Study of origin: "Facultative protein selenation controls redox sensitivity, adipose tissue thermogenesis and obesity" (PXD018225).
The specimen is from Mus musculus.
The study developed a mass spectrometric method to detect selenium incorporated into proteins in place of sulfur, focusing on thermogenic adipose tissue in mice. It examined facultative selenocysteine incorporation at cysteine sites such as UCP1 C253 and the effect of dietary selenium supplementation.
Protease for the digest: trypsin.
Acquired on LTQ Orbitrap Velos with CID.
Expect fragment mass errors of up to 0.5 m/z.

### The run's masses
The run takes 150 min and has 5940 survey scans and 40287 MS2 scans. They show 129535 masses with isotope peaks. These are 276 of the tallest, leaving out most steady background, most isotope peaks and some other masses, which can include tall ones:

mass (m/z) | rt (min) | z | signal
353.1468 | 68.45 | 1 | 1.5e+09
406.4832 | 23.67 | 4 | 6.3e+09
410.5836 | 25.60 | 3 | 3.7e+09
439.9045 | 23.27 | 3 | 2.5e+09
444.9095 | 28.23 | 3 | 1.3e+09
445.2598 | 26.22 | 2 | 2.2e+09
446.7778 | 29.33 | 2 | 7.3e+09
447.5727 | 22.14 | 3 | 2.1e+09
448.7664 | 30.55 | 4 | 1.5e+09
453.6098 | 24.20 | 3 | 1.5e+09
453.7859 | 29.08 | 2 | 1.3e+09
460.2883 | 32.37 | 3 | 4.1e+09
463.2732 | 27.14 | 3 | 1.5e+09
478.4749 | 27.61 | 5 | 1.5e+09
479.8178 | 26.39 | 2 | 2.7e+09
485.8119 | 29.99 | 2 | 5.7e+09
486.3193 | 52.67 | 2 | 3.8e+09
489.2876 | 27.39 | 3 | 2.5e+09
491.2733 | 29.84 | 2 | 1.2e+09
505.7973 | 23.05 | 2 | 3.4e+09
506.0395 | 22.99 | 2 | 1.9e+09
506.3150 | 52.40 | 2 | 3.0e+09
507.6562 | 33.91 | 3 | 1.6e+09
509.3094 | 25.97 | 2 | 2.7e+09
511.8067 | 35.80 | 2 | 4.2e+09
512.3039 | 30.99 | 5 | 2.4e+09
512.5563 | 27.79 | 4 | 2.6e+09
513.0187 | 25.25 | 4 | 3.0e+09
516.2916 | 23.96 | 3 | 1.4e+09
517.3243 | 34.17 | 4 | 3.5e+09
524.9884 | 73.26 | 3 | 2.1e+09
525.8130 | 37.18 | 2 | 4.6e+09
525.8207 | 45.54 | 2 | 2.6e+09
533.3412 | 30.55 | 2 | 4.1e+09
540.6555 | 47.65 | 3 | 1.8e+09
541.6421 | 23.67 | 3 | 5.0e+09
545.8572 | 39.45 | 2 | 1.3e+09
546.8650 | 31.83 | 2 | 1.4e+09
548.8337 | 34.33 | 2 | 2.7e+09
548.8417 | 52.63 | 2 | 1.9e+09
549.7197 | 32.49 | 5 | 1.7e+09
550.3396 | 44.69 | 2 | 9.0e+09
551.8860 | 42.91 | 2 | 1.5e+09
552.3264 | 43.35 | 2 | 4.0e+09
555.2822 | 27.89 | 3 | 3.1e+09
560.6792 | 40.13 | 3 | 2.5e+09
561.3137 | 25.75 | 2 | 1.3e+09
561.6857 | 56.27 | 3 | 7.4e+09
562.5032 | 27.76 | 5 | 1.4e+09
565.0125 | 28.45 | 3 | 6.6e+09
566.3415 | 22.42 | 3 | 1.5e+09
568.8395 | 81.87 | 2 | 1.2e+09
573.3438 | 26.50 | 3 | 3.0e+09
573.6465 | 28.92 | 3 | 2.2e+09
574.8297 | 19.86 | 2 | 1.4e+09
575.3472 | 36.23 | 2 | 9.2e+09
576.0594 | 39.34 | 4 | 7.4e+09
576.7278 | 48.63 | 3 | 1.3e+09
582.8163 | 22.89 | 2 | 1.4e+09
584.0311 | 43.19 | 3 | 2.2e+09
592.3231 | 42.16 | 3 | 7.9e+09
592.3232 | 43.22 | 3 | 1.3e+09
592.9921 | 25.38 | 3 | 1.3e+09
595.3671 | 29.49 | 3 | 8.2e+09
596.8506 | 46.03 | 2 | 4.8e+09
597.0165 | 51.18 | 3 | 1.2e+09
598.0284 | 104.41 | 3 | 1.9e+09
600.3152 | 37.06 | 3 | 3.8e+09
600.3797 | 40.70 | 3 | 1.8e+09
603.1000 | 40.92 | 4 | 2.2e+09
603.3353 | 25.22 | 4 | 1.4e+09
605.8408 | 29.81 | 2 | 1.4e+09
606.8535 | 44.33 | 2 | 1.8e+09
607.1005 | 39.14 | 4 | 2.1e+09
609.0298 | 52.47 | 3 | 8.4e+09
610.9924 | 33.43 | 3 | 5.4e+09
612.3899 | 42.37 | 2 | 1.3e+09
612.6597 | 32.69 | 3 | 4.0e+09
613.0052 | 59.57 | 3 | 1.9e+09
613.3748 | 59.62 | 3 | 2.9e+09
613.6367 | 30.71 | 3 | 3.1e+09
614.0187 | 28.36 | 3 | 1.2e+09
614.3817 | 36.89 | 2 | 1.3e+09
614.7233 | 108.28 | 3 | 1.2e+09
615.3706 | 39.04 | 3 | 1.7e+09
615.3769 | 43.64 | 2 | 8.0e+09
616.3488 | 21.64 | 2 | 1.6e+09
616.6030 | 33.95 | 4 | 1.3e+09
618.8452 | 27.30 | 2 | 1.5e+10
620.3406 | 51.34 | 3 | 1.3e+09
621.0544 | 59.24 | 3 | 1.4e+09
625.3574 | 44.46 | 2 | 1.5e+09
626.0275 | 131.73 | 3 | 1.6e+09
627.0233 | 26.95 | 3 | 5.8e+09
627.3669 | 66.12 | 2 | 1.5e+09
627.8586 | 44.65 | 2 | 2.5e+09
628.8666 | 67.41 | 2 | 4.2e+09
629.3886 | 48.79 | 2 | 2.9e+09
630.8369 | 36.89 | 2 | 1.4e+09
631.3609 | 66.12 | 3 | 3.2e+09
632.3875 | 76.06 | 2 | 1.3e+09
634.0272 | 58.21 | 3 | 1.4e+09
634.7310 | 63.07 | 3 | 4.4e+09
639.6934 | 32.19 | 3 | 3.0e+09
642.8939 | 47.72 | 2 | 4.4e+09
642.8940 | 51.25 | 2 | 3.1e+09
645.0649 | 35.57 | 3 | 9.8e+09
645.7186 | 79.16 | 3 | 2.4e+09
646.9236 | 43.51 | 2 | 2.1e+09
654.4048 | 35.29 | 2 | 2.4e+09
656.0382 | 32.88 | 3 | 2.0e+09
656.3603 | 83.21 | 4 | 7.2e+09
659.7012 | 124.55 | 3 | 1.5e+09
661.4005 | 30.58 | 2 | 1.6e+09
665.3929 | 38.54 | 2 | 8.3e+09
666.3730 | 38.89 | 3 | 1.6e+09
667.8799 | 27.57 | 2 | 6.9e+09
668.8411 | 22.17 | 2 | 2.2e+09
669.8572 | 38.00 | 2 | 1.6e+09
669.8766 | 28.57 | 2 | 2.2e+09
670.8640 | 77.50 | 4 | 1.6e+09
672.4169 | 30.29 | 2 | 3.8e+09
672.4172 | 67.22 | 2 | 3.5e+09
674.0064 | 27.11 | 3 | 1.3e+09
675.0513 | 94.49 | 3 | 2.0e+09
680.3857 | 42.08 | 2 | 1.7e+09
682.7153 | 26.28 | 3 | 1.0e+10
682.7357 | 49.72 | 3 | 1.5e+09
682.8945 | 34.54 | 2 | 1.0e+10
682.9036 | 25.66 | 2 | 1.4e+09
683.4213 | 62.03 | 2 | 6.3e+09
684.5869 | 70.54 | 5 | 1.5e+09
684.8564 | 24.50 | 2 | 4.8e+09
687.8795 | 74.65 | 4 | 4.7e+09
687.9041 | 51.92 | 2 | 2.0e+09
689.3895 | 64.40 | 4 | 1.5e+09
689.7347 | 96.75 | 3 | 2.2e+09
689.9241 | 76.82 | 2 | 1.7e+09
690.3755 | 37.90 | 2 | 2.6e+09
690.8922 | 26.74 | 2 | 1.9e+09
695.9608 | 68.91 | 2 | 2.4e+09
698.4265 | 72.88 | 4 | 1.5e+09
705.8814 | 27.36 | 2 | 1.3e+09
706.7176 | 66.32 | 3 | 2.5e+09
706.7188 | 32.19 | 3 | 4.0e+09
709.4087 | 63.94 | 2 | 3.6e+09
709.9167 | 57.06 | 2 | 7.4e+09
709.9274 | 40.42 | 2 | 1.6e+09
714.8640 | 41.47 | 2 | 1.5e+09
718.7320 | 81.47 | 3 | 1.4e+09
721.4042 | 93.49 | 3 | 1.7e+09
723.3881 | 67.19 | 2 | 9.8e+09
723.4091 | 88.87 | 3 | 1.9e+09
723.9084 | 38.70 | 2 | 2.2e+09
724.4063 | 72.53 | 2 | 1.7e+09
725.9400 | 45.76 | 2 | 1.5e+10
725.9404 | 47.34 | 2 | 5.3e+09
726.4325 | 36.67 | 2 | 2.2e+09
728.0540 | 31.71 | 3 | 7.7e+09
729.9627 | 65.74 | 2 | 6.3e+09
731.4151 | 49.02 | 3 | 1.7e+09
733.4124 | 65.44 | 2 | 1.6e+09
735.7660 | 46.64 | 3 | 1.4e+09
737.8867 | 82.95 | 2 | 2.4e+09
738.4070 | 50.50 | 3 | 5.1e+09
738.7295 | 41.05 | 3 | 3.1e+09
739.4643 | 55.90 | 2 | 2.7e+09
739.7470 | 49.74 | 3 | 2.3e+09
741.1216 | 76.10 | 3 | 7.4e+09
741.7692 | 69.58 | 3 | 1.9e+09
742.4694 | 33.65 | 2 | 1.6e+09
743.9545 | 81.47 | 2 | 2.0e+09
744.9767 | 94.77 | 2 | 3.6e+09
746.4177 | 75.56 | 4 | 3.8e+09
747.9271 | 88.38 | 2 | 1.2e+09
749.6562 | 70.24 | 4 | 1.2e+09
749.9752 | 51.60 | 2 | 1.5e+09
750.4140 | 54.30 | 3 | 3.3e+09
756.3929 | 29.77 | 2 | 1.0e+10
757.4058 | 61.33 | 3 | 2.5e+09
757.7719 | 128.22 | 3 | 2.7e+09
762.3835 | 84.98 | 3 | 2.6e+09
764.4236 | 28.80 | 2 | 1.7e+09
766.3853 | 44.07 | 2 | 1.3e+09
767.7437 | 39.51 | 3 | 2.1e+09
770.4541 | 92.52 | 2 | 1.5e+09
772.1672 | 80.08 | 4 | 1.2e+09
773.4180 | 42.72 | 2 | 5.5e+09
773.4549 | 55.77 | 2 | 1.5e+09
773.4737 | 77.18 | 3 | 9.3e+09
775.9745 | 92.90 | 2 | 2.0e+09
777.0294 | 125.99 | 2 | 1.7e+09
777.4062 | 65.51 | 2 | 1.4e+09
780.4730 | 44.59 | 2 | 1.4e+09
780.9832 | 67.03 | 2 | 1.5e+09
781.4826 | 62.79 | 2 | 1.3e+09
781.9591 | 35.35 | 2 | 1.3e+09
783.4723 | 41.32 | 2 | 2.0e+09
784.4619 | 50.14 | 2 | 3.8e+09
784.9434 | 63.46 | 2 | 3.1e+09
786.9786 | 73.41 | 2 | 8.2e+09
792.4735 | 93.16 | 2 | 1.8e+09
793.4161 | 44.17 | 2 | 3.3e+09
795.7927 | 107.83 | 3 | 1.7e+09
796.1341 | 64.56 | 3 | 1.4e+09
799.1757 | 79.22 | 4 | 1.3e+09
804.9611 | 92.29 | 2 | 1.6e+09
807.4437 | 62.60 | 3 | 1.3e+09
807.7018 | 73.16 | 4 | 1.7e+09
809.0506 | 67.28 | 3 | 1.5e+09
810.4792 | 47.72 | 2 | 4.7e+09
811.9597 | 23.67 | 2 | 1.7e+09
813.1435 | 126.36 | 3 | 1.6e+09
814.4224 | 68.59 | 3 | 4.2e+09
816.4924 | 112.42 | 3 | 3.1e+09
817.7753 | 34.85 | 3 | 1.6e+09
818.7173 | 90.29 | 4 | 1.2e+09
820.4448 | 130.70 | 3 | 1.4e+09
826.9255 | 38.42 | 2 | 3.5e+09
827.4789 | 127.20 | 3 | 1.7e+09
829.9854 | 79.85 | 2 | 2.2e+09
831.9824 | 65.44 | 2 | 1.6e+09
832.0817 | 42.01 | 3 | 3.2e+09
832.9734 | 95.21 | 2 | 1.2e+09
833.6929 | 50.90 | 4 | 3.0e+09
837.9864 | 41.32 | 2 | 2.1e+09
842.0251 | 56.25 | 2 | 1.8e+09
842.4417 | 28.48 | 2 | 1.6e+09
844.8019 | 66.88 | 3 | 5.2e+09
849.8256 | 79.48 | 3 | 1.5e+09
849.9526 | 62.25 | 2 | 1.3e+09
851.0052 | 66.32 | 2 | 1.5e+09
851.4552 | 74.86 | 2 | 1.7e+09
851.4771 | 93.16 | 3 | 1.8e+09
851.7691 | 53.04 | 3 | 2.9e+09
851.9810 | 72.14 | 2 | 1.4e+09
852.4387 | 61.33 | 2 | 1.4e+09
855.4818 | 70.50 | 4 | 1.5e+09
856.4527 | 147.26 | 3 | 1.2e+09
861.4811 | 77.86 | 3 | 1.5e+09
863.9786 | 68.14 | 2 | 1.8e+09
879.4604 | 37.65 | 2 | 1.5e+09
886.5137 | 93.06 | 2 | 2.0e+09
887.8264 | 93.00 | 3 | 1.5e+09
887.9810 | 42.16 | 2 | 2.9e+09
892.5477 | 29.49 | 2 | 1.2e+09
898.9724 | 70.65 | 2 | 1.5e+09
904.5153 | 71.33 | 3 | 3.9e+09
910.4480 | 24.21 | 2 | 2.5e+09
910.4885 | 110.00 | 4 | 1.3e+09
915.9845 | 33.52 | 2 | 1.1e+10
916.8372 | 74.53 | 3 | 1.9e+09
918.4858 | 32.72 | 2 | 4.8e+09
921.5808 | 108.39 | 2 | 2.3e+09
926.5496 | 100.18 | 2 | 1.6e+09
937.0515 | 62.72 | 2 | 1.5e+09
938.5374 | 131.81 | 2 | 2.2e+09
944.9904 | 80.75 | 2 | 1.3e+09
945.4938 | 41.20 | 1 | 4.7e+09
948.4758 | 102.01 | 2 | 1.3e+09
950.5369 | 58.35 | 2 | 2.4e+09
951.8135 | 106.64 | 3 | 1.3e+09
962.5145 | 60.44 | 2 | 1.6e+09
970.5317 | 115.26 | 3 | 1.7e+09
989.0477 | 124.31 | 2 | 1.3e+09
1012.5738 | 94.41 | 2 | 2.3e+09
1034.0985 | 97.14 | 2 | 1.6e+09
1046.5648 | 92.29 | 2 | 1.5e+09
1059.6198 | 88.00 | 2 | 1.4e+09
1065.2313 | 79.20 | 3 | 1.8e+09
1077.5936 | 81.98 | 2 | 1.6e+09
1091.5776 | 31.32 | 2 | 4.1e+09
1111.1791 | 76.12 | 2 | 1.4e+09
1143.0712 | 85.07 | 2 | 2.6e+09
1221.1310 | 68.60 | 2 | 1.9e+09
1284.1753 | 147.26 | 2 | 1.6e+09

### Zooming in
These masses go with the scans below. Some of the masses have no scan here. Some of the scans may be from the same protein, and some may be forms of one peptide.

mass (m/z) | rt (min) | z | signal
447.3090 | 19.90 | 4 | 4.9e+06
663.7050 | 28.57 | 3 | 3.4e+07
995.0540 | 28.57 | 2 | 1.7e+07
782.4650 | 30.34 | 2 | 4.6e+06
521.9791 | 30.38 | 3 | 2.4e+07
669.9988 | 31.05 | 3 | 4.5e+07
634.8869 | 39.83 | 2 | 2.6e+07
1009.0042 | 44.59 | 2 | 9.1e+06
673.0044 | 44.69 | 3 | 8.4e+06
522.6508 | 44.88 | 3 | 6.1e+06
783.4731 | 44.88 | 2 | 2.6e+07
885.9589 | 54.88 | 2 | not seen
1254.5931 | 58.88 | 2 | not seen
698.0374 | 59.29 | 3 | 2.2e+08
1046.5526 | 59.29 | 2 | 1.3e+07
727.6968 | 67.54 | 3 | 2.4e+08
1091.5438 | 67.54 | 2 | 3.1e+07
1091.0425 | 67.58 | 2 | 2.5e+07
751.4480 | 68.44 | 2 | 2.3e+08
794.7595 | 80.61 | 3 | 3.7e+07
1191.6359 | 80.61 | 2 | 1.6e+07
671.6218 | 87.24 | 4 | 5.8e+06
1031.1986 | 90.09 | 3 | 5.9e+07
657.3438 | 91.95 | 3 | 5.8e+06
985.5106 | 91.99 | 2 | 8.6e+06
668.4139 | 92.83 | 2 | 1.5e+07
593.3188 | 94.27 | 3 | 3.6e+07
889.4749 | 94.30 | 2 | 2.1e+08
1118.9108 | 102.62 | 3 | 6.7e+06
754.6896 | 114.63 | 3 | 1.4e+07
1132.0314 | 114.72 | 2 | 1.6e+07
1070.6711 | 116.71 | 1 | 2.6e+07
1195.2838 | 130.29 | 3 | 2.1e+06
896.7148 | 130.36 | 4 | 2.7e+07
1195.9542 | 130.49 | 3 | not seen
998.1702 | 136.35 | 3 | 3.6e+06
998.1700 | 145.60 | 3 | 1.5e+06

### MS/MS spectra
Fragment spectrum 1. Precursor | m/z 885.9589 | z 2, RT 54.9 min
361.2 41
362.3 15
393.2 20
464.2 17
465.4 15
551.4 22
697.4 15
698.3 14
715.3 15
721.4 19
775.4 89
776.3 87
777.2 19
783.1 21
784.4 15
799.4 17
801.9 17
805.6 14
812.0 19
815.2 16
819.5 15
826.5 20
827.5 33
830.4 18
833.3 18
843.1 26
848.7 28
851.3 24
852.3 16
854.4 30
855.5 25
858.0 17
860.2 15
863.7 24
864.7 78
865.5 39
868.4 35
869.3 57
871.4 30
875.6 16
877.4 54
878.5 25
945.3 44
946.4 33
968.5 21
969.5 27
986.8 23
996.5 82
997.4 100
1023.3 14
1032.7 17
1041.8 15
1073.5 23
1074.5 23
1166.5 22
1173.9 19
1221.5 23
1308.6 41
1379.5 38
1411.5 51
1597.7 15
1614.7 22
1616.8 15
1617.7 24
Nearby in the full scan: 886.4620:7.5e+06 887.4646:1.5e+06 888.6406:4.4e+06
What it could be:
1) [TMT6plex]-YASFQGIPSTEWR (0.99)
Peak annotations:
361.2,y2
775.4,y6
945.3,y8
1073.5,y9
393.2,b1
464.2,b2
551.4,b3
826.5,b5
996.5,b7
871.4,y7-NH3
968.5,a7
362.3,y2 iso1
946.4,y8 iso1

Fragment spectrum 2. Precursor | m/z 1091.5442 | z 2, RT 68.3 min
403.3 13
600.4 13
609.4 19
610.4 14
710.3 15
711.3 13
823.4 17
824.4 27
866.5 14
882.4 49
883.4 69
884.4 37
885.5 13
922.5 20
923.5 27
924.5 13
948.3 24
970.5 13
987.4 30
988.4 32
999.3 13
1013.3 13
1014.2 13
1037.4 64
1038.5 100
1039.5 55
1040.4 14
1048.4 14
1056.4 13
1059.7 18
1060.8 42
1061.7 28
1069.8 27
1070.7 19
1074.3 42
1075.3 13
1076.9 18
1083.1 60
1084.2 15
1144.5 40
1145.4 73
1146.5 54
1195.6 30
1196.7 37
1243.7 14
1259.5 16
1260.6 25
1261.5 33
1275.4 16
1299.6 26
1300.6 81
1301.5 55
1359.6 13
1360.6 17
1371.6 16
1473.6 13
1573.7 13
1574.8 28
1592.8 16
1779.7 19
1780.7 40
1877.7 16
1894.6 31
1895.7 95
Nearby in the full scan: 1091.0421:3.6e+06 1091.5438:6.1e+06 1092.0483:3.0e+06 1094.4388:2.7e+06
What it could be:
1) [TMT6plex]-SYETLVDFDN[Deamidated]HLDDIR (0.65)
2) [TMT6plex]-SYETLVDFDNHLDDIR as its M+1 isotope (0.15)
Either deamidation, or the instrument picked a heavier isotope.
Peak annotations for the leading candidate:
403.3,y3
883.4,y7
1145.4,y9
1260.6,y10
1359.6,y11
1573.7,y13
609.4,b3
710.3,b4
823.4,b5
922.5,b6
1037.4,b7
1299.6,b9
1779.7,b13
1894.6,b14
866.5,y7-NH3
1877.7,b14-NH3
884.4,y7 iso1
1146.5,y9 iso1

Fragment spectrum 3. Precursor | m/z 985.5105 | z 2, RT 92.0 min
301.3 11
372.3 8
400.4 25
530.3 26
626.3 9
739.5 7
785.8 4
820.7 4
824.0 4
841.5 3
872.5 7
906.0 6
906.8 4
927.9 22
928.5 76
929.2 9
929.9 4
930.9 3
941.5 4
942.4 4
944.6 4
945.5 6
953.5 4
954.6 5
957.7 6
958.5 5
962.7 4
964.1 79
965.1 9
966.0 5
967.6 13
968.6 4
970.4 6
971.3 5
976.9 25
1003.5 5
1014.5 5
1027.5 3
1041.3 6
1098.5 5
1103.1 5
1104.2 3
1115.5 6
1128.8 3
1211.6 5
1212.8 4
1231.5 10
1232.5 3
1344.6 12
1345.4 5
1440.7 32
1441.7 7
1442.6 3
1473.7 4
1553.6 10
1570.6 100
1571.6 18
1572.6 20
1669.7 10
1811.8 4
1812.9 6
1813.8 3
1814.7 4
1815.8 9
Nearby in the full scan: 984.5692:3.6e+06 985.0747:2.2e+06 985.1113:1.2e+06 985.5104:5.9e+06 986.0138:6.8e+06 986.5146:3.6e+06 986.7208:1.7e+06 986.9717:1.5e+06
What it could be:
1) [TMT6plex]-AVPELC[Nethylmaleimide]MLNDLQNR (0.99)
Peak annotations:
530.3,y4
872.5,y7
1003.5,y8
1231.5,y9
1344.6,y10
1473.7,y11
1570.6,y12
785.8,y12 2+
1669.7,y13
301.3,b1
400.4,b2
626.3,b4
739.5,b5
967.6,b6
1098.5,b7
1211.6,b8
1440.7,b10
372.3,a2
1553.6,b11 or y12-NH3
968.6,b6 iso1
1232.5,y9 iso1
1345.4,y10 iso1
1441.7,b10 iso1
1571.6,y12 iso1

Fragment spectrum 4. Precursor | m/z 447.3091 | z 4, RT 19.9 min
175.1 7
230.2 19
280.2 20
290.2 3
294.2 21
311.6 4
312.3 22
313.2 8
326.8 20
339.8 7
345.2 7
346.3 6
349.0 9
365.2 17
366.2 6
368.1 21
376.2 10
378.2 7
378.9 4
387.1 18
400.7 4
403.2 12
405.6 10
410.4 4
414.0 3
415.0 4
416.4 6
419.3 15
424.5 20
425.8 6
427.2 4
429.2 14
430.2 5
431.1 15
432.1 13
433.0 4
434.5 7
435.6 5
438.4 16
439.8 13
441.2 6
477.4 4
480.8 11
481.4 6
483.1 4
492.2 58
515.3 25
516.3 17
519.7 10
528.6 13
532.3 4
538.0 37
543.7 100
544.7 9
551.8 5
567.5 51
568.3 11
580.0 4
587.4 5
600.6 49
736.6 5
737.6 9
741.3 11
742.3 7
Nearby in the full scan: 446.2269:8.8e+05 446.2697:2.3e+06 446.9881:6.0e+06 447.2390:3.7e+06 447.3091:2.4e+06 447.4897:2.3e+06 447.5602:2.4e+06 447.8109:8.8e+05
What it could be:
1) [TMT6plex]-K[TMT6plex]PAAAGVK[TMT6plex]K[TMT6plex] (0.90)
Peak annotations:
376.2,y1
480.8,y5 2+
600.6,y8 2+
587.4,b1
294.2,b1 2+
414.0,b4 2+
737.6,b3-H2O

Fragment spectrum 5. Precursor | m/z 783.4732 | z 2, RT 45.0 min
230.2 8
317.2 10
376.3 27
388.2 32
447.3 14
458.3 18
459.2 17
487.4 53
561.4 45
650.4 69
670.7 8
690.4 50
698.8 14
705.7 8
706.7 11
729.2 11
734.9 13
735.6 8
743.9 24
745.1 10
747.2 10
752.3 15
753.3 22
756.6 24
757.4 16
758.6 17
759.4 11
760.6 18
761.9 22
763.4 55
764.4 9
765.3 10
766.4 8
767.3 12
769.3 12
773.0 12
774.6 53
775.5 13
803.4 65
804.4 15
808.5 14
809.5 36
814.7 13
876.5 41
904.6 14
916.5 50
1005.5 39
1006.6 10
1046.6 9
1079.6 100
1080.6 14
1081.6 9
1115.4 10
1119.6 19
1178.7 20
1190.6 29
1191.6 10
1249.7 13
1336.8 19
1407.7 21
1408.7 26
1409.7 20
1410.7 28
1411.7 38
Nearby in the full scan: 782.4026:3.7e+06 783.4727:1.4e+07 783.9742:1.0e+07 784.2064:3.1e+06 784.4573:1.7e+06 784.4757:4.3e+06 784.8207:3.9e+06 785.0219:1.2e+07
What it could be:
1) [TMT6plex]-SAVYIIENAK[TMT6plex] (0.99)
Peak annotations:
376.3,y1
447.3,y2
561.4,y3
690.4,y4
803.4,y5
916.5,y6
1079.6,y7
1178.7,y8
1249.7,y9
317.2,b1
388.2,b2
487.4,b3
650.4,b4
763.4,b5
876.5,b6
1005.5,b7
1119.6,b8
1190.6,b9
774.6,precursor-H2O 2+
764.4,b5 iso1
804.4,y5 iso1
1006.6,b7 iso1
1080.6,y7 iso1
1191.6,b9 iso1

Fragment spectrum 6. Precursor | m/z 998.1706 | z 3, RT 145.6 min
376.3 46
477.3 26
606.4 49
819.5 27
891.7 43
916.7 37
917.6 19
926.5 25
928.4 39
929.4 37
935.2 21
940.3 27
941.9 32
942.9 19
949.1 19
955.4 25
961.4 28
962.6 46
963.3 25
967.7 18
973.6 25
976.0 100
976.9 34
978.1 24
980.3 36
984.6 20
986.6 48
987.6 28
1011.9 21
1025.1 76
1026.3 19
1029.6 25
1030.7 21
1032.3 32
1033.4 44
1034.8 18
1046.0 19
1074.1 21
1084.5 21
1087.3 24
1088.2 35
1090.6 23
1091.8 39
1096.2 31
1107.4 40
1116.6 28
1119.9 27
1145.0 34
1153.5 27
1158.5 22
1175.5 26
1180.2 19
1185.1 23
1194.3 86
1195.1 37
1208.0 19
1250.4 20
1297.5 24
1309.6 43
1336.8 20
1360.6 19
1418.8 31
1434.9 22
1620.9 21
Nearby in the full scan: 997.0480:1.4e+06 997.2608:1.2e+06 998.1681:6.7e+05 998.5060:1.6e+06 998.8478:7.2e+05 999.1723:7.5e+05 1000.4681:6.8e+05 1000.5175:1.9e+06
What it could be:
1) [Acetyl]-ASEVEEQIPVREEFFLC[Nethylmaleimide]GGVETK[TMT6plex] (0.99)
Peak annotations:
376.3,y1
477.3,y2
606.4,y3
819.5,y6
935.2,y13 2+
984.6,y14 2+
1033.4,y15 2+
1153.5,y17 2+
928.4,b8
916.7,b15 2+
973.6,b16 2+
1087.3,b17 2+
1145.0,b19 2+
1194.3,b20 2+
1309.6,b22 2+
1185.1,b20-H2O 2+

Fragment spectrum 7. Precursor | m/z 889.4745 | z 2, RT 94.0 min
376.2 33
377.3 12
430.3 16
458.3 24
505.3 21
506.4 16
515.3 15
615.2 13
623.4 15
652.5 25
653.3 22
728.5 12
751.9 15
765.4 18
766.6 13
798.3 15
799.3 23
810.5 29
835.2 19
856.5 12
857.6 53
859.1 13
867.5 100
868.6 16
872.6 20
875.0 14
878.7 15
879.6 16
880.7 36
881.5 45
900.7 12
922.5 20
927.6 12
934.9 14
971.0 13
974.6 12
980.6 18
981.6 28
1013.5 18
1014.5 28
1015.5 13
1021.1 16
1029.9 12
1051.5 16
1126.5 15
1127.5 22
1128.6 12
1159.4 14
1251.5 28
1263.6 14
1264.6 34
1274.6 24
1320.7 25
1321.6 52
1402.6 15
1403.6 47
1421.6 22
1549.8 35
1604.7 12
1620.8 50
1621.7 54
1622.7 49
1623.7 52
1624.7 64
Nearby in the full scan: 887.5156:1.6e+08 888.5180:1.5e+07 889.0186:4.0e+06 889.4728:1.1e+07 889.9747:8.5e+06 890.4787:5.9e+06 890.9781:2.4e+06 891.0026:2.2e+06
What it could be:
1) [TMT6plex]-C[Nethylmaleimide]GPWTNLFEK[TMT6plex] (0.99)
Peak annotations:
376.2,y1
505.3,y2
652.5,y3
765.4,y4
879.6,y5
980.6,y6
1263.6,y8
1320.7,y9
458.3,b1
515.3,b2
798.3,b4
1013.5,b6
1126.5,b7
1402.6,b9
430.3,a1
880.7,precursor-H2O 2+

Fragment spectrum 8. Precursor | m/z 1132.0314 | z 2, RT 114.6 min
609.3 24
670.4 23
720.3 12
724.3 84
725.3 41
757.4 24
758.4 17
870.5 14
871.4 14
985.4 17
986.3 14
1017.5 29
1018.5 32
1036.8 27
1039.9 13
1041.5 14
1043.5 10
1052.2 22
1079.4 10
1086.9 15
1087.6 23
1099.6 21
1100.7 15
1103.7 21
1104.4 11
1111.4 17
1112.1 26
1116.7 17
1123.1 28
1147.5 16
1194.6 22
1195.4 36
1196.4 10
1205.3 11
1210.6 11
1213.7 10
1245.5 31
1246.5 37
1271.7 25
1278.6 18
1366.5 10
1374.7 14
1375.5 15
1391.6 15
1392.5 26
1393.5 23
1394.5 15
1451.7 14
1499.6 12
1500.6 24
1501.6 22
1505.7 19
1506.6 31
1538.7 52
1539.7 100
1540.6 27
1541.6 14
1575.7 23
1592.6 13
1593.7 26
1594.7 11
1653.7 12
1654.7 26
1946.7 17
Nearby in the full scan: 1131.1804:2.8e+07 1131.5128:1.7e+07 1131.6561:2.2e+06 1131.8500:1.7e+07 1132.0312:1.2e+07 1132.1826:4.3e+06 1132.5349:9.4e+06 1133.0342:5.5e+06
What it could be:
1) [TMT6plex]-SYEDFNMEFLSPC[Nethylmaleimide]GLR as its M+1 isotope (0.99)
Peak annotations:
670.4,y5
757.4,y6
870.5,y7
1017.5,y8
1391.6,y11
1538.7,y12
1653.7,y13
609.3,b3
724.3,b4
871.4,b5
985.4,b6
1245.5,b8
1392.5,b9
1505.7,b10
1592.6,b11
1099.6,b7-NH3
1375.5,b9-NH3
1575.7,b11-NH3
725.3,b4 iso1
986.3,b6 iso1
1100.7,b7-NH3 iso1
1393.5,b9 iso1

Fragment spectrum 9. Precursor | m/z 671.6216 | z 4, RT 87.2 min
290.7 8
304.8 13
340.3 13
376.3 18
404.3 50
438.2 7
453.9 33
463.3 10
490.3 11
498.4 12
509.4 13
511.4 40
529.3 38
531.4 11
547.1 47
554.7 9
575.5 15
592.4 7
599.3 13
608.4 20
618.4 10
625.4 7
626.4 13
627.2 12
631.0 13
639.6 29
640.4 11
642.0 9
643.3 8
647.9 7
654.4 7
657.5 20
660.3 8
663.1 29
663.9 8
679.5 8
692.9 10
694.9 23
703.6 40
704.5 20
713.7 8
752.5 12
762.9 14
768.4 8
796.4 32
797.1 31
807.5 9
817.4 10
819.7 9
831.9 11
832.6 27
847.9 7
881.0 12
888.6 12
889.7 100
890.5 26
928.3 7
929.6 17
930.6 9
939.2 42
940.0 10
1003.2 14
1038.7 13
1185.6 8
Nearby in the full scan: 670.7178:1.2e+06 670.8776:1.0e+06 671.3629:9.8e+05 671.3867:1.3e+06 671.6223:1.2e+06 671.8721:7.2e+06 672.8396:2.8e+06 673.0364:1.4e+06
What it could be:
1) [TMT6plex]-AHAVAQVDAWQQLQTFFHK[TMT6plex] (0.99)
Peak annotations:
376.3,y1
660.3,y3
575.5,y7 2+
703.6,y9 2+
796.4,y10 2+
831.9,y11 2+
889.7,y12 2+
1003.2,y14 2+
1038.7,y15 2+
692.9,y15 3+
438.2,b2
509.4,b3
608.4,b4
304.8,b4 2+
679.5,b5
340.3,b5 2+
453.9,b7 2+
511.4,b8 2+
547.1,b9 2+
643.3,y3-NH3
404.3,b6 2+ or y4 2+
639.6,y8 2+ or b10 2+
807.5,y4 or b6
888.6,b14 2+ or b7-H2O
939.2,y13 2+ or b15 2+

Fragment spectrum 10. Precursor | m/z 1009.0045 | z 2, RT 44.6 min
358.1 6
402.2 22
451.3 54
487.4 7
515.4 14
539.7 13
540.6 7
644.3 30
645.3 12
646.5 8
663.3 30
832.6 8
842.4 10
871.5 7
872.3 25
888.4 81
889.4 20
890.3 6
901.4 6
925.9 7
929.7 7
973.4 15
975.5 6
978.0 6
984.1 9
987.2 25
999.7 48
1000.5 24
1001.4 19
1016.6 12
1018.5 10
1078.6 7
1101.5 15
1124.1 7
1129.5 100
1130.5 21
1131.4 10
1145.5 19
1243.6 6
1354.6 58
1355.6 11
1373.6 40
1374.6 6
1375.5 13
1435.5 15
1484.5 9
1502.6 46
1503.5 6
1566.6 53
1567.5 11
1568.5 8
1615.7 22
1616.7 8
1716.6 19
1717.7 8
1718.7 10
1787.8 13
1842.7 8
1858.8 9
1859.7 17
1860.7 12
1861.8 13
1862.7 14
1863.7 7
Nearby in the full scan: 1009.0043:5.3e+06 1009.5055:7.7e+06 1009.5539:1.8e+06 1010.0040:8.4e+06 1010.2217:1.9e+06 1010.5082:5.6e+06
What it could be:
1) [TMT6plex]-ATIEC[Nethylmaleimide]EQPQPDLYR (0.99)
Peak annotations:
451.3,y3
663.3,y5
888.4,y7
1016.6,y8
1145.5,y9
1373.6,y10
1502.6,y11
1615.7,y12
1716.6,y13
402.2,b2
515.4,b3
644.3,b4
872.3,b5
1001.4,b6
1129.5,b7
1354.6,b9
1566.6,b11
1842.7,b13
487.4,a3
973.4,a6
1101.5,a7
999.7,precursor-H2O 2+
889.4,y7 iso1
1130.5,b7 iso1
1374.6,y10 iso1
1503.5,y11 iso1
1567.5,b11 iso1
1616.7,y12 iso1
1717.7,y13 iso1

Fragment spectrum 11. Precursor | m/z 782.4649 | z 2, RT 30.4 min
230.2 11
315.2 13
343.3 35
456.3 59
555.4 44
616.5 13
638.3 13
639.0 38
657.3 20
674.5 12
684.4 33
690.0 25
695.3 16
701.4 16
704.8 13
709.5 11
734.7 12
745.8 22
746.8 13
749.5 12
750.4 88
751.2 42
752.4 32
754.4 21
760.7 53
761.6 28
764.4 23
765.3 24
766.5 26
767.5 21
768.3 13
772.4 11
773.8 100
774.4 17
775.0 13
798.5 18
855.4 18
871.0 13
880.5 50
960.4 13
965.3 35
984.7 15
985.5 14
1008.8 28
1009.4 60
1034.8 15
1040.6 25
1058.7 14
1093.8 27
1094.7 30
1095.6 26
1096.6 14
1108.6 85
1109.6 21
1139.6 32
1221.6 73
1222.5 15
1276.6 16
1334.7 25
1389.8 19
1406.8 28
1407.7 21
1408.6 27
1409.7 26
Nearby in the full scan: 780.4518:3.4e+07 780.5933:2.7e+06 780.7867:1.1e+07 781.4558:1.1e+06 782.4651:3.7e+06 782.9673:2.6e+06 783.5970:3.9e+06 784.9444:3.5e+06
What it could be:
1) [TMT6plex]-LLVENGANVHIR (0.99)
Peak annotations:
638.3,y5
709.5,y6
766.5,y7
880.5,y8
1009.4,y9
1108.6,y10
1221.6,y11
343.3,b1
456.3,b2
555.4,b3
684.4,b4
798.5,b5
855.4,b6
1040.6,b8
1139.6,b9
1276.6,b10
639.0,b10 2+
1389.8,b11
315.2,a1
773.8,precursor-H2O 2+
1109.6,y10 iso1
1222.5,y11 iso1

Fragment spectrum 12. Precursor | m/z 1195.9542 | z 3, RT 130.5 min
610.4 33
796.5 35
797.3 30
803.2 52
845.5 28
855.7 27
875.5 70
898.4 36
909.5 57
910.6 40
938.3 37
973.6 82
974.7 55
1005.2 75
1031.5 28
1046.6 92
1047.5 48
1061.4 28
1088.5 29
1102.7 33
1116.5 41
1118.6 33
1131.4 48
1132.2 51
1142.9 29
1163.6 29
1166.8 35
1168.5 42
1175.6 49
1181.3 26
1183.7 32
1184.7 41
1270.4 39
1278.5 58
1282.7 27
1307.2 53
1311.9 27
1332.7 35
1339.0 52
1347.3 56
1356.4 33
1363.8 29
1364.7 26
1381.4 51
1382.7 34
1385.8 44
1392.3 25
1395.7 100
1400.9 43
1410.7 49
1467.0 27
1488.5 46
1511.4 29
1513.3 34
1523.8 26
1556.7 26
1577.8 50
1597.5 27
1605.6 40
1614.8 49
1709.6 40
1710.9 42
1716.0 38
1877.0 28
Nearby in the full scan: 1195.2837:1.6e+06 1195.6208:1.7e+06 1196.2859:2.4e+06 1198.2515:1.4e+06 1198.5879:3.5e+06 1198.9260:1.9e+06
What it could be:
1) [TMT6plex]-QDSN[Deamidated]EAVGGFFSQIGQLYMVHHLWAYK[TMT6plex] as its M+1 isotope (0.60)
2) [TMT6plex]-Q[Deamidated]DSNEAVGGFFSQIGQLYMVHHLWAYK[TMT6plex] as its M+1 isotope (0.15)
3) [TMT6plex]-QDSNEAVGGFFSQIGQLYMVHHLWAYK[TMT6plex] as its M+2 isotope (0.05)
Either deamidation, or the instrument picked a heavier isotope.
Peak annotations for the leading candidate:
610.4,y3
796.5,y4
909.5,y5
1046.6,y6
1183.7,y7
1282.7,y8
845.5,y11 2+
938.3,y13 2+
1175.6,y17 2+
1513.3,y24 2+
1556.7,y25 2+
1614.8,y26 2+
875.5,b6
1031.5,b8
1088.5,b9
1382.7,b11
1710.9,b14
1005.2,b17 2+
1270.4,b21 2+
1339.0,b22 2+
1488.5,b24 2+
1523.8,b25 2+
910.6,y5 iso1
1047.5,y6 iso1

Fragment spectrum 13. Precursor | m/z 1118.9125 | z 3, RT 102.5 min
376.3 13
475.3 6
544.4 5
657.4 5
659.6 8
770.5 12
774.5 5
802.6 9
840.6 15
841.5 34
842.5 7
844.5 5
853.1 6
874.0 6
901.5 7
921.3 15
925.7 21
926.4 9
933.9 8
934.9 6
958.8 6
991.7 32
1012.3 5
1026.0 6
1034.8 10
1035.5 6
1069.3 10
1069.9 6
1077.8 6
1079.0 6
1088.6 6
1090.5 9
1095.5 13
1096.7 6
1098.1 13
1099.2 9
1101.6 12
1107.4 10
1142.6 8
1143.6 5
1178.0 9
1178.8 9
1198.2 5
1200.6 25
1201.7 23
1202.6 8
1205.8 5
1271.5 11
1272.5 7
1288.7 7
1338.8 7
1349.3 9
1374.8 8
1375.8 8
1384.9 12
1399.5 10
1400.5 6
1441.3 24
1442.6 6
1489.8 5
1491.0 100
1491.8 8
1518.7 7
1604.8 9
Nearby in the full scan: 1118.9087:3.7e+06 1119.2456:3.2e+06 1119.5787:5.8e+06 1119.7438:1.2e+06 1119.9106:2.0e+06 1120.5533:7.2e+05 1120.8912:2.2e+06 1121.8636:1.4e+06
What it could be:
1) [TMT6plex]-TNDDVDGPVEGAGFTYISSSPDEIALVK[TMT6plex] (0.90)
Peak annotations:
376.3,y1
475.3,y2
901.5,y6
1200.6,y9
1374.8,y11
1107.4,y19 2+
774.5,b5
1142.6,b9
1271.5,b10
1399.5,b12
802.6,b14 2+
1034.8,b18 2+
1095.5,y8-H2O
1098.1,y19-H2O 2+
925.7,b16-H2O 2+
1143.6,b9 iso1
1201.7,y9 iso1
1272.5,b10 iso1
1375.8,y11 iso1
1400.5,b12 iso1

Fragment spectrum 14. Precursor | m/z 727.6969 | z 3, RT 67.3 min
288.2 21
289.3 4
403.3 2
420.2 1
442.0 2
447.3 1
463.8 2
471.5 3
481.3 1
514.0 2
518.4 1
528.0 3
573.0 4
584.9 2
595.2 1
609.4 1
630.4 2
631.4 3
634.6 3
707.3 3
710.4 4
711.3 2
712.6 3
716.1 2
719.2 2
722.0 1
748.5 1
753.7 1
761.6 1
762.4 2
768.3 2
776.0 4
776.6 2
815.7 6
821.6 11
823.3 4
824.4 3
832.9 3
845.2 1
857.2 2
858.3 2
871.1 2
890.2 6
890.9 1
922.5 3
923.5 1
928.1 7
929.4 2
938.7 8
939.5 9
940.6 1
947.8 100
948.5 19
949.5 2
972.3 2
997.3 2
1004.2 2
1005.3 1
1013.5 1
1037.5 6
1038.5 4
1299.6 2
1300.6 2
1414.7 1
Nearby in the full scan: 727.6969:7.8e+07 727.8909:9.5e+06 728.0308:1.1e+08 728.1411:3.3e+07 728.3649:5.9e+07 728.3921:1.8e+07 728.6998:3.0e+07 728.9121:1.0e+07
What it could be:
1) [TMT6plex]-SYETLVDFDNHLDDIR (0.99)
Peak annotations:
288.2,y2
631.4,y5
573.0,y9 2+
710.4,b4
823.3,b5
922.5,b6
1037.5,b7
1299.6,b9
707.3,b10 2+
776.0,b11 2+
832.9,b12 2+
890.2,b13 2+
947.8,b14 2+
1004.2,b15 2+
938.7,b14-H2O 2+ or b14-NH3 2+
711.3,b4 iso1
923.5,b6 iso1
1038.5,b7 iso1
1300.6,b9 iso1

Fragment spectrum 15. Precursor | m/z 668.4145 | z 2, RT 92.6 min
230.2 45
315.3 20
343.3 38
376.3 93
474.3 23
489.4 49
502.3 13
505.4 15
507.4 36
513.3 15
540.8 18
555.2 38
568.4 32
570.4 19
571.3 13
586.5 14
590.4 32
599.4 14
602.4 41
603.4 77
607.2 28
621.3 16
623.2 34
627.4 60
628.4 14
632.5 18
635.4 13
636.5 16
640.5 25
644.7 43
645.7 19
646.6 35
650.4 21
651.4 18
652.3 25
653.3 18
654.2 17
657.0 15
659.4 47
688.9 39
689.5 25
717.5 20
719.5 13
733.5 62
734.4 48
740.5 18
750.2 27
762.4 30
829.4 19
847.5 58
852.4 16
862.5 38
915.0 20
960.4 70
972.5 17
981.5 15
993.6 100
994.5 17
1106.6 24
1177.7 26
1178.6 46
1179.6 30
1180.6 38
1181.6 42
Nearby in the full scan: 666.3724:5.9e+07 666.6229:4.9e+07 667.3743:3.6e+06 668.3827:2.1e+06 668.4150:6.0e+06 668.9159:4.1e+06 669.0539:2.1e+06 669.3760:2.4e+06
What it could be:
1) [TMT6plex]-IMEMLLK[TMT6plex] (0.99)
Peak annotations:
376.3,y1
489.4,y2
602.4,y3
733.5,y4
862.5,y5
993.6,y6
343.3,b1
474.3,b2
603.4,b3
847.5,b5
960.4,b6
829.4,b5-H2O
315.3,a1
659.4,precursor-H2O 2+
994.5,y6 iso1

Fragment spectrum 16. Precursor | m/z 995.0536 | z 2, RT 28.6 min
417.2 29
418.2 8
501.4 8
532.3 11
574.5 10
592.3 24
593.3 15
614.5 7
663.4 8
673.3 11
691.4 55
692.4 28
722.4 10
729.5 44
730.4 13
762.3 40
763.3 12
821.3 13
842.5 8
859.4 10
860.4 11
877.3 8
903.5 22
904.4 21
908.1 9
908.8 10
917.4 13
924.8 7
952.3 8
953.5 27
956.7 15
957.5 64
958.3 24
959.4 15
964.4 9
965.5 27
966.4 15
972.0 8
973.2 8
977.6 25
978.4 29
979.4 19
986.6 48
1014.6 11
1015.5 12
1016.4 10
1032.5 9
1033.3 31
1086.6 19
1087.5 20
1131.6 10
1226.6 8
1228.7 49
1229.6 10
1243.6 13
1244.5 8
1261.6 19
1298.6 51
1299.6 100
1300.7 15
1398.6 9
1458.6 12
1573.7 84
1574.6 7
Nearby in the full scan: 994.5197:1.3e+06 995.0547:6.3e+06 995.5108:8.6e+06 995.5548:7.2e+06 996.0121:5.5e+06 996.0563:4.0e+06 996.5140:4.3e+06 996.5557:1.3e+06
What it could be:
1) [TMT6plex]-STSSVPAVQPDVESK[TMT6plex] (0.98)
Peak annotations:
903.5,y6
418.2,b2
859.4,b7
1086.6,b9
673.3,b5-H2O
663.4,a5
592.3,b4 or y3
691.4,y4 or b5
1298.6,y10 or b11

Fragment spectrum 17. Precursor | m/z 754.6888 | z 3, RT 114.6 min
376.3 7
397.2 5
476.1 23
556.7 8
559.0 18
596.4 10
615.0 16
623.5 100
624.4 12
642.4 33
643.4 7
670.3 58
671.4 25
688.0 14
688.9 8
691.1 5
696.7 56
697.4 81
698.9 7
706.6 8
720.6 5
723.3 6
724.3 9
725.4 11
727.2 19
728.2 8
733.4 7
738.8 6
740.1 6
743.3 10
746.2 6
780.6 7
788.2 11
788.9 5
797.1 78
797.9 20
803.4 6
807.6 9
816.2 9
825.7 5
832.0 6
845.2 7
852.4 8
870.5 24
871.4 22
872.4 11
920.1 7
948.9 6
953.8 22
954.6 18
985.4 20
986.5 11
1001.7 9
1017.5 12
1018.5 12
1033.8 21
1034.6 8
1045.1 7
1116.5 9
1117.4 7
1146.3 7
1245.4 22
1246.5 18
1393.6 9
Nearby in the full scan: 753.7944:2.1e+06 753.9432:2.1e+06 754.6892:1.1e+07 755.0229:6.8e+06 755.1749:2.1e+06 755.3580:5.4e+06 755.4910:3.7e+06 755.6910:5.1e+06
What it could be:
1) [TMT6plex]-SYEDFNMEFLSPC[Nethylmaleimide]GLR (0.90)
Peak annotations:
670.3,y5
870.5,y7
1017.5,y8
724.3,b4
985.4,b6
1116.5,b7
1245.4,b8
623.5,b8 2+
797.1,b11 2+
852.4,y7-H2O
688.0,b9-H2O 2+ or y11-NH3 2+
696.7,b9 2+ or y11 2+
671.4,y5 iso1
986.5,b6 iso1
1117.4,b7 iso1
1246.5,b8 iso1

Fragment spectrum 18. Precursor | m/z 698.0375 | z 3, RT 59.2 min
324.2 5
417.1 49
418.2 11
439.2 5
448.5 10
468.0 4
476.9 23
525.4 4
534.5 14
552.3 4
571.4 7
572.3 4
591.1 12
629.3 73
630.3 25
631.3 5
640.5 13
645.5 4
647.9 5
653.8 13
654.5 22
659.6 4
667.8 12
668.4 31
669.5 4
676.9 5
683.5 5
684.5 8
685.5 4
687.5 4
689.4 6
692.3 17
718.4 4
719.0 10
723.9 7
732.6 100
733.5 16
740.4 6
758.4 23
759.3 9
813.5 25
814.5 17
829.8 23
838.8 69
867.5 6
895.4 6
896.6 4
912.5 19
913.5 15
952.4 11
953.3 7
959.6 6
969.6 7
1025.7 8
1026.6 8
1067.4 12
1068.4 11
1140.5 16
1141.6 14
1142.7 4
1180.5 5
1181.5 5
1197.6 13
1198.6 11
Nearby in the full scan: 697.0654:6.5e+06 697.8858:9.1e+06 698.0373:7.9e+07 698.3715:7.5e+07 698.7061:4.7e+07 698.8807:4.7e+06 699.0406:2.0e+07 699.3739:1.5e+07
What it could be:
1) [TMT6plex]-LVELEVLDGHEPDGGQR (0.99)
Peak annotations:
417.1,y4
629.3,y6
758.4,y7
448.5,y8 2+
952.4,y9
476.9,y9 2+
1067.4,y10
534.5,y10 2+
1180.5,y11
591.1,y11 2+
640.5,y12 2+
571.4,b3
684.5,b4
813.5,b5
912.5,b6
1025.7,b7
1140.5,b8
1197.6,b9
667.8,b10 2+
732.6,b11 2+
838.8,b13 2+
959.6,b16 2+
740.4,y7-H2O
692.3,precursor-H2O 3+
418.2,y4 iso1
630.3,y6 iso1
685.5,b4 iso1
759.3,y7 iso1
953.3,y9 iso1
1141.6,b8 iso1
1198.6,b9 iso1

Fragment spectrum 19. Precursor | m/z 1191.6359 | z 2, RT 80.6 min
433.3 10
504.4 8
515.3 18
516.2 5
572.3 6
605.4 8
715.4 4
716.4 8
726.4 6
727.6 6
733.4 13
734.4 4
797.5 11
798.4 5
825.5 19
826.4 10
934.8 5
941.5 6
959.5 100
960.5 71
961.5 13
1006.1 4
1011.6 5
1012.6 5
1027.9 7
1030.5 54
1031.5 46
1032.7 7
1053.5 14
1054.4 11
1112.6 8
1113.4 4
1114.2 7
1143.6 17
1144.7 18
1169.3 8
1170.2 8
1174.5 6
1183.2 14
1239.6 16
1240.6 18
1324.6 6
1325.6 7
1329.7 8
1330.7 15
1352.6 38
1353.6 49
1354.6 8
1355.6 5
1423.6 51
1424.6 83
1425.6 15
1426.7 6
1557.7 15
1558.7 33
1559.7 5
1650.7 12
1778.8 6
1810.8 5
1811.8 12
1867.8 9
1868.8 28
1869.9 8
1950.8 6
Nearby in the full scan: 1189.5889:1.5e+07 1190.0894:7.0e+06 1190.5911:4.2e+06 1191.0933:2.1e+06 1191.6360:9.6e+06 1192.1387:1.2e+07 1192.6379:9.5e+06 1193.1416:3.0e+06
What it could be:
1) [TMT6plex]-VGEGPGVC[Nethylmaleimide]WLAPEQTAGK[TMT6plex] (0.99)
Peak annotations:
433.3,y2
504.4,y3
605.4,y4
733.4,y5
959.5,y7
1030.5,y8
1143.6,y9
1329.7,y10
1557.7,y11
1810.8,y14
1867.8,y15
515.3,b3
726.4,b6
825.5,b7
1053.5,b8
1239.6,b9
1352.6,b10
1423.6,b11
715.4,y5-H2O
716.4,y5-NH3
941.5,y7-H2O
1012.6,y8-H2O
797.5,a7
1324.6,a10
516.2,b3 iso1
734.4,y5 iso1
826.4,b7 iso1
960.5,y7 iso1
1054.4,b8 iso1

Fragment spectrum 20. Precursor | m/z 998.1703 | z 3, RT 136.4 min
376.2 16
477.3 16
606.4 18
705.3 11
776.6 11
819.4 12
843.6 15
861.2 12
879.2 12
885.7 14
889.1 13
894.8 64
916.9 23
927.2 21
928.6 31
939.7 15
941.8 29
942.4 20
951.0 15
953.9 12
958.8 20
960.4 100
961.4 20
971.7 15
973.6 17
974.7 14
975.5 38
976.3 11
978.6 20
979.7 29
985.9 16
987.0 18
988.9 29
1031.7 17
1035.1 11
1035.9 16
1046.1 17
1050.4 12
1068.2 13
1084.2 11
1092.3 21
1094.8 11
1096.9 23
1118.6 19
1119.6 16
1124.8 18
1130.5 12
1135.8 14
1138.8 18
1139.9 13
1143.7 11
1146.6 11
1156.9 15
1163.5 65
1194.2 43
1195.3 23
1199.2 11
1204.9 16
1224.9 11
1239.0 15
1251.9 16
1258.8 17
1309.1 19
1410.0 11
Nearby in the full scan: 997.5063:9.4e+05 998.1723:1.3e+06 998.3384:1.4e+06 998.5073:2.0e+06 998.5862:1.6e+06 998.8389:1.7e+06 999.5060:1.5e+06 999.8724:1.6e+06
The same precursor as scan 6, but 9 min earlier. Recurring here: that scan's b15 2+, b16 2+, b20 2+, b22 2+, y1, y2, y3 and y6.
What it could be:
1) [Acetyl]-ASEVEEQIPVREEFFLC[Nethylmaleimide]GGVETK[TMT6plex] (0.99)
Peak annotations:
376.2,y1
477.3,y2
606.4,y3
819.4,y6
928.6,b8
1124.8,b10
843.6,b14 2+
916.9,b15 2+
973.6,b16 2+
1194.2,b20 2+
1258.8,b21 2+
1309.1,b22 2+
1143.7,y8-NH3
1135.8,b19-H2O 2+
705.3,y4 or b12 2+

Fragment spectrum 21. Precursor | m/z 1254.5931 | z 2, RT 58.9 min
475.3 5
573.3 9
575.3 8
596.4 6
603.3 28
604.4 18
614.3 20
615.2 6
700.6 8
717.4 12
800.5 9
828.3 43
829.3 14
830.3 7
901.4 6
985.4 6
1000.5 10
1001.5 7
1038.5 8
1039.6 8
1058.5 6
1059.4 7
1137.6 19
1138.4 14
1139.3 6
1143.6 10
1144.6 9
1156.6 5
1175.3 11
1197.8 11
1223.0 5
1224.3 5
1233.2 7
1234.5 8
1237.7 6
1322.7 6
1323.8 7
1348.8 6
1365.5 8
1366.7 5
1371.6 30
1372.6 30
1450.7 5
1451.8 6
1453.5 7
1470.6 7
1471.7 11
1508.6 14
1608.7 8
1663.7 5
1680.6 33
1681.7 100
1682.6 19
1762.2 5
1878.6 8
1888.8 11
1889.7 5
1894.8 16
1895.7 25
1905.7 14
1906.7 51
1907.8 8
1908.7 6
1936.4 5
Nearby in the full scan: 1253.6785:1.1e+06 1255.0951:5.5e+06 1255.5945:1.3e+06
What it could be:
1) [TMT6plex]-DSGNPQPLVNAQC[Nethylmaleimide]TDEFYR (0.99)
Peak annotations:
614.3,y4
830.3,y6
1058.5,y7
1371.6,y10
1470.6,y11
1680.6,y13
1905.7,y15
603.3,b4
828.3,b6
1038.5,b8
1137.6,b9
1322.7,b11
1450.7,b12
1894.8,b15
596.4,y4-H2O
1453.5,y11-NH3
1663.7,y13-NH3
1888.8,y15-NH3
1234.5,b10-NH3
575.3,a4
800.5,a6
615.2,y4 iso1
829.3,b6 iso1
1138.4,b9 iso1
1372.6,y10 iso1
1889.7,y15-NH3 iso1

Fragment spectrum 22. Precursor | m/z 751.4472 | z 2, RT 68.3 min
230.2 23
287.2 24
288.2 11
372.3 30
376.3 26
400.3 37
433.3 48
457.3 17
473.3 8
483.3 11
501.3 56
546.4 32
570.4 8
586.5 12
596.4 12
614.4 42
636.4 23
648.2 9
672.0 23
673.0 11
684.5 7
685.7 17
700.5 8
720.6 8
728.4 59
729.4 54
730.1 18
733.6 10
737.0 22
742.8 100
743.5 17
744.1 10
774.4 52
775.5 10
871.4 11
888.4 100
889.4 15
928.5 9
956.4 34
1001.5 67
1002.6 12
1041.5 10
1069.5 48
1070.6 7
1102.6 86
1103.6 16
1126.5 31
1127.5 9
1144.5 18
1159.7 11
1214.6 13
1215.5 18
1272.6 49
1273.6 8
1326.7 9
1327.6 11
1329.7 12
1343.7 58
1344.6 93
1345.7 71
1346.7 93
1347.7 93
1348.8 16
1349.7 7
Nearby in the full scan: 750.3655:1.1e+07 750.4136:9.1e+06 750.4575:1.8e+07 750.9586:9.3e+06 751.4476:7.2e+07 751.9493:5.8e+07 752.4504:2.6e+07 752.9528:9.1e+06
What it could be:
1) [TMT6plex]-GLTLNC[Nethylmaleimide]LGK[TMT6plex] (0.99)
Peak annotations:
376.3,y1
433.3,y2
546.4,y3
774.4,y4
888.4,y5
1001.5,y6
1102.6,y7
287.2,b1
400.3,b2
501.3,b3
614.4,b4
728.4,b5
956.4,b6
1069.5,b7
1126.5,b8
871.4,y5-NH3
483.3,b3-H2O
596.4,b4-H2O
372.3,a2
473.3,a3
928.5,a6
1041.5,a7
742.8,precursor-H2O 2+
775.5,y4 iso1
889.4,y5 iso1
1002.6,y6 iso1
1070.6,b7 iso1
1103.6,y7 iso1
1127.5,b8 iso1

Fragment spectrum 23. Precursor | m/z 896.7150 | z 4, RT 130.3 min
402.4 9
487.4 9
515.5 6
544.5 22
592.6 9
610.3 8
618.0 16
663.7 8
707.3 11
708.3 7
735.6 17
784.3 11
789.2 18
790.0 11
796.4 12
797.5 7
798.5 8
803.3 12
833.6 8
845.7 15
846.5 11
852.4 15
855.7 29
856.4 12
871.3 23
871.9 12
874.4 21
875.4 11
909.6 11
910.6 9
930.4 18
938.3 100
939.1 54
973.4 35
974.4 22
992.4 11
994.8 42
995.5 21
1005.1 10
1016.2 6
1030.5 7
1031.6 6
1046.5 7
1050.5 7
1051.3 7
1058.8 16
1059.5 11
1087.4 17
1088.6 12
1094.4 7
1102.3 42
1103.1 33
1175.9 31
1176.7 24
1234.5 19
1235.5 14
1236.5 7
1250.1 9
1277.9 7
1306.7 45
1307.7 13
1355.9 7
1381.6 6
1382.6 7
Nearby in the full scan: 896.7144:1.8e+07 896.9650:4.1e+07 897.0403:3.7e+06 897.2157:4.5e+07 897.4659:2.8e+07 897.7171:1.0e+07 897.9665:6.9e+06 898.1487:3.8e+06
What it could be:
1) [TMT6plex]-QDSNEAVGGFFSQIGQLYMVHHLWAYK[TMT6plex] (0.99)
Peak annotations:
610.3,y3
796.4,y4
909.6,y5
1046.5,y6
789.2,y10 2+
938.3,y13 2+
994.8,y14 2+
663.7,y14 3+
1058.8,y15 2+
1102.3,y16 2+
1175.9,y17 2+
784.3,y17 3+
1277.9,y19 2+
852.4,y19 3+
871.3,y20 3+
1355.9,y21 2+
803.3,b5
874.4,b6
973.4,b7
1030.5,b8
1087.4,b9
1234.5,b10
1381.6,b11
855.7,b14 2+
930.4,b23 3+
992.4,b24 3+
856.4,b6-H2O
797.5,y4 iso1
875.4,b6 iso1
974.4,b7 iso1
1031.6,b8 iso1
1088.6,b9 iso1
1235.5,b10 iso1

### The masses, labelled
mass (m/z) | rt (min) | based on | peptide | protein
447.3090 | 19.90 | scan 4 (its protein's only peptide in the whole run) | [TMT6plex]-K[TMT6plex]PAAAGVK[TMT6plex]K[TMT6plex] | H1-5 (rests on one peptide)
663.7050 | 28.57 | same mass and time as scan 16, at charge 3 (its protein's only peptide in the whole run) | [TMT6plex]-STSSVPAVQPDVESK[TMT6plex] | Mrpl18 (rests on one peptide)
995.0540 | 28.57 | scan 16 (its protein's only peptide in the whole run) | [TMT6plex]-STSSVPAVQPDVESK[TMT6plex] | Mrpl18 (rests on one peptide)
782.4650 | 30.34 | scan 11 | [TMT6plex]-LLVENGANVHIR | Trpv2
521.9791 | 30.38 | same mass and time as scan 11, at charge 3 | [TMT6plex]-LLVENGANVHIR | Trpv2
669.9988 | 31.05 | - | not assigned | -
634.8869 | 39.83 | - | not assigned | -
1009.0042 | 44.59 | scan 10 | [TMT6plex]-ATIEC[Nethylmaleimide]EQPQPDLYR | Atp11c
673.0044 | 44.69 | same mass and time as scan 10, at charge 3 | [TMT6plex]-ATIEC[Nethylmaleimide]EQPQPDLYR | Atp11c
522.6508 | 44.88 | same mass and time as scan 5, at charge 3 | [TMT6plex]-SAVYIIENAK[TMT6plex] | Atp11c
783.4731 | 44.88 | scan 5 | [TMT6plex]-SAVYIIENAK[TMT6plex] | Atp11c
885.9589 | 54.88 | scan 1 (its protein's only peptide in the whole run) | [TMT6plex]-YASFQGIPSTEWR | Lhfpl6 (rests on one peptide)
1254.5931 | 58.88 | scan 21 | [TMT6plex]-DSGNPQPLVNAQC[Nethylmaleimide]TDEFYR | Trpv2
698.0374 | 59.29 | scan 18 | [TMT6plex]-LVELEVLDGHEPDGGQR | Acot2
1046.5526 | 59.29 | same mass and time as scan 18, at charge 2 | [TMT6plex]-LVELEVLDGHEPDGGQR | Acot2
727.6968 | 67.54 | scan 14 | [TMT6plex]-SYETLVDFDNHLDDIR | Emc8
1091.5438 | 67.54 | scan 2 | [TMT6plex]-SYETLVDFDN[Deamidated]HLDDIR (uncertain) | Emc8
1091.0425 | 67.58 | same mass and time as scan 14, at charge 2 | [TMT6plex]-SYETLVDFDNHLDDIR | Emc8
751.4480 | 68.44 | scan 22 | [TMT6plex]-GLTLNC[Nethylmaleimide]LGK[TMT6plex] | Naa15
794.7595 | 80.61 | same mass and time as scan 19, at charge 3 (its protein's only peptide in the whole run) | [TMT6plex]-VGEGPGVC[Nethylmaleimide]WLAPEQTAGK[TMT6plex] | Rnpep (rests on one peptide)
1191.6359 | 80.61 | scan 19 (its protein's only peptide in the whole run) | [TMT6plex]-VGEGPGVC[Nethylmaleimide]WLAPEQTAGK[TMT6plex] | Rnpep (rests on one peptide)
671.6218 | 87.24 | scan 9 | [TMT6plex]-AHAVAQVDAWQQLQTFFHK[TMT6plex] | Acot2
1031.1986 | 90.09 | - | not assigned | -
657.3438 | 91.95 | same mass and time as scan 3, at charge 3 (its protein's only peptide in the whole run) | [TMT6plex]-AVPELC[Nethylmaleimide]MLNDLQNR | Ppp1r16a (rests on one peptide)
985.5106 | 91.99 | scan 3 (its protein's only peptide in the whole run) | [TMT6plex]-AVPELC[Nethylmaleimide]MLNDLQNR | Ppp1r16a (rests on one peptide)
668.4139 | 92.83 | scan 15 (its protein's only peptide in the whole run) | [TMT6plex]-IMEMLLK[TMT6plex] | Prelid2 (rests on one peptide)
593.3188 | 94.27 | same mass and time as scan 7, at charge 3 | [TMT6plex]-C[Nethylmaleimide]GPWTNLFEK[TMT6plex] | Ldah
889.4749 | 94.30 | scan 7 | [TMT6plex]-C[Nethylmaleimide]GPWTNLFEK[TMT6plex] | Ldah
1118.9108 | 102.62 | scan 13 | [TMT6plex]-TNDDVDGPVEGAGFTYISSSPDEIALVK[TMT6plex] | Atp11c
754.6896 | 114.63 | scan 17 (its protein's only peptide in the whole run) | [TMT6plex]-SYEDFNMEFLSPC[Nethylmaleimide]GLR | Hsd3b7 (rests on one peptide)
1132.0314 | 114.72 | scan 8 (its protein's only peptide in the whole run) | [TMT6plex]-SYEDFNMEFLSPC[Nethylmaleimide]GLR as its M+1 isotope | Hsd3b7 (rests on one peptide)
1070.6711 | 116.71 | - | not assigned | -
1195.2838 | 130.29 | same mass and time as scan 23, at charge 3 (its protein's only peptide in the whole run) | [TMT6plex]-QDSNEAVGGFFSQIGQLYMVHHLWAYK[TMT6plex] | Nipsnap2 (rests on one peptide)
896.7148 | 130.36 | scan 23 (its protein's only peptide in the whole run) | [TMT6plex]-QDSNEAVGGFFSQIGQLYMVHHLWAYK[TMT6plex] | Nipsnap2 (rests on one peptide)
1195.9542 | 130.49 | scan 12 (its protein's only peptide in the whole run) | [TMT6plex]-QDSN[Deamidated]EAVGGFFSQIGQLYMVHHLWAYK[TMT6plex] as its M+1 isotope (uncertain) | Nipsnap2, if the peptide is right (rests on one peptide)
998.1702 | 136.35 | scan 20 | [Acetyl]-ASEVEEQIPVREEFFLC[Nethylmaleimide]GGVETK[TMT6plex] | Ldah
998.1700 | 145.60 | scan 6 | [Acetyl]-ASEVEEQIPVREEFFLC[Nethylmaleimide]GGVETK[TMT6plex] | Ldah

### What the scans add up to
- Scans 5, 10 and 13: 3 peptides of Phospholipid-transporting ATPase 11C (Atp11c, Q9QZW0). These scans cover residues 123-132, 207-220 and 476-503 of its 1129 residues.
- Scans 6, 7 and 20: 2 peptides of Lipid droplet-associated hydrolase (Ldah, A0AAR0Q0P9). These scans cover residues 2-24 and 28-37 of its 326 residues.
- Scans 9 and 18: 2 peptides of Acyl-coenzyme A thioesterase 2, mitochondrial (Acot2, Q9QYR9). These scans cover residues 144-160 and 429-447 of its 453 residues.
- Scans 11 and 21: 2 peptides of Transient receptor potential cation channel subfamily V member 2 (Trpv2, Q9WTR1). These scans cover residues 140-158 and 177-188 of its 756 residues.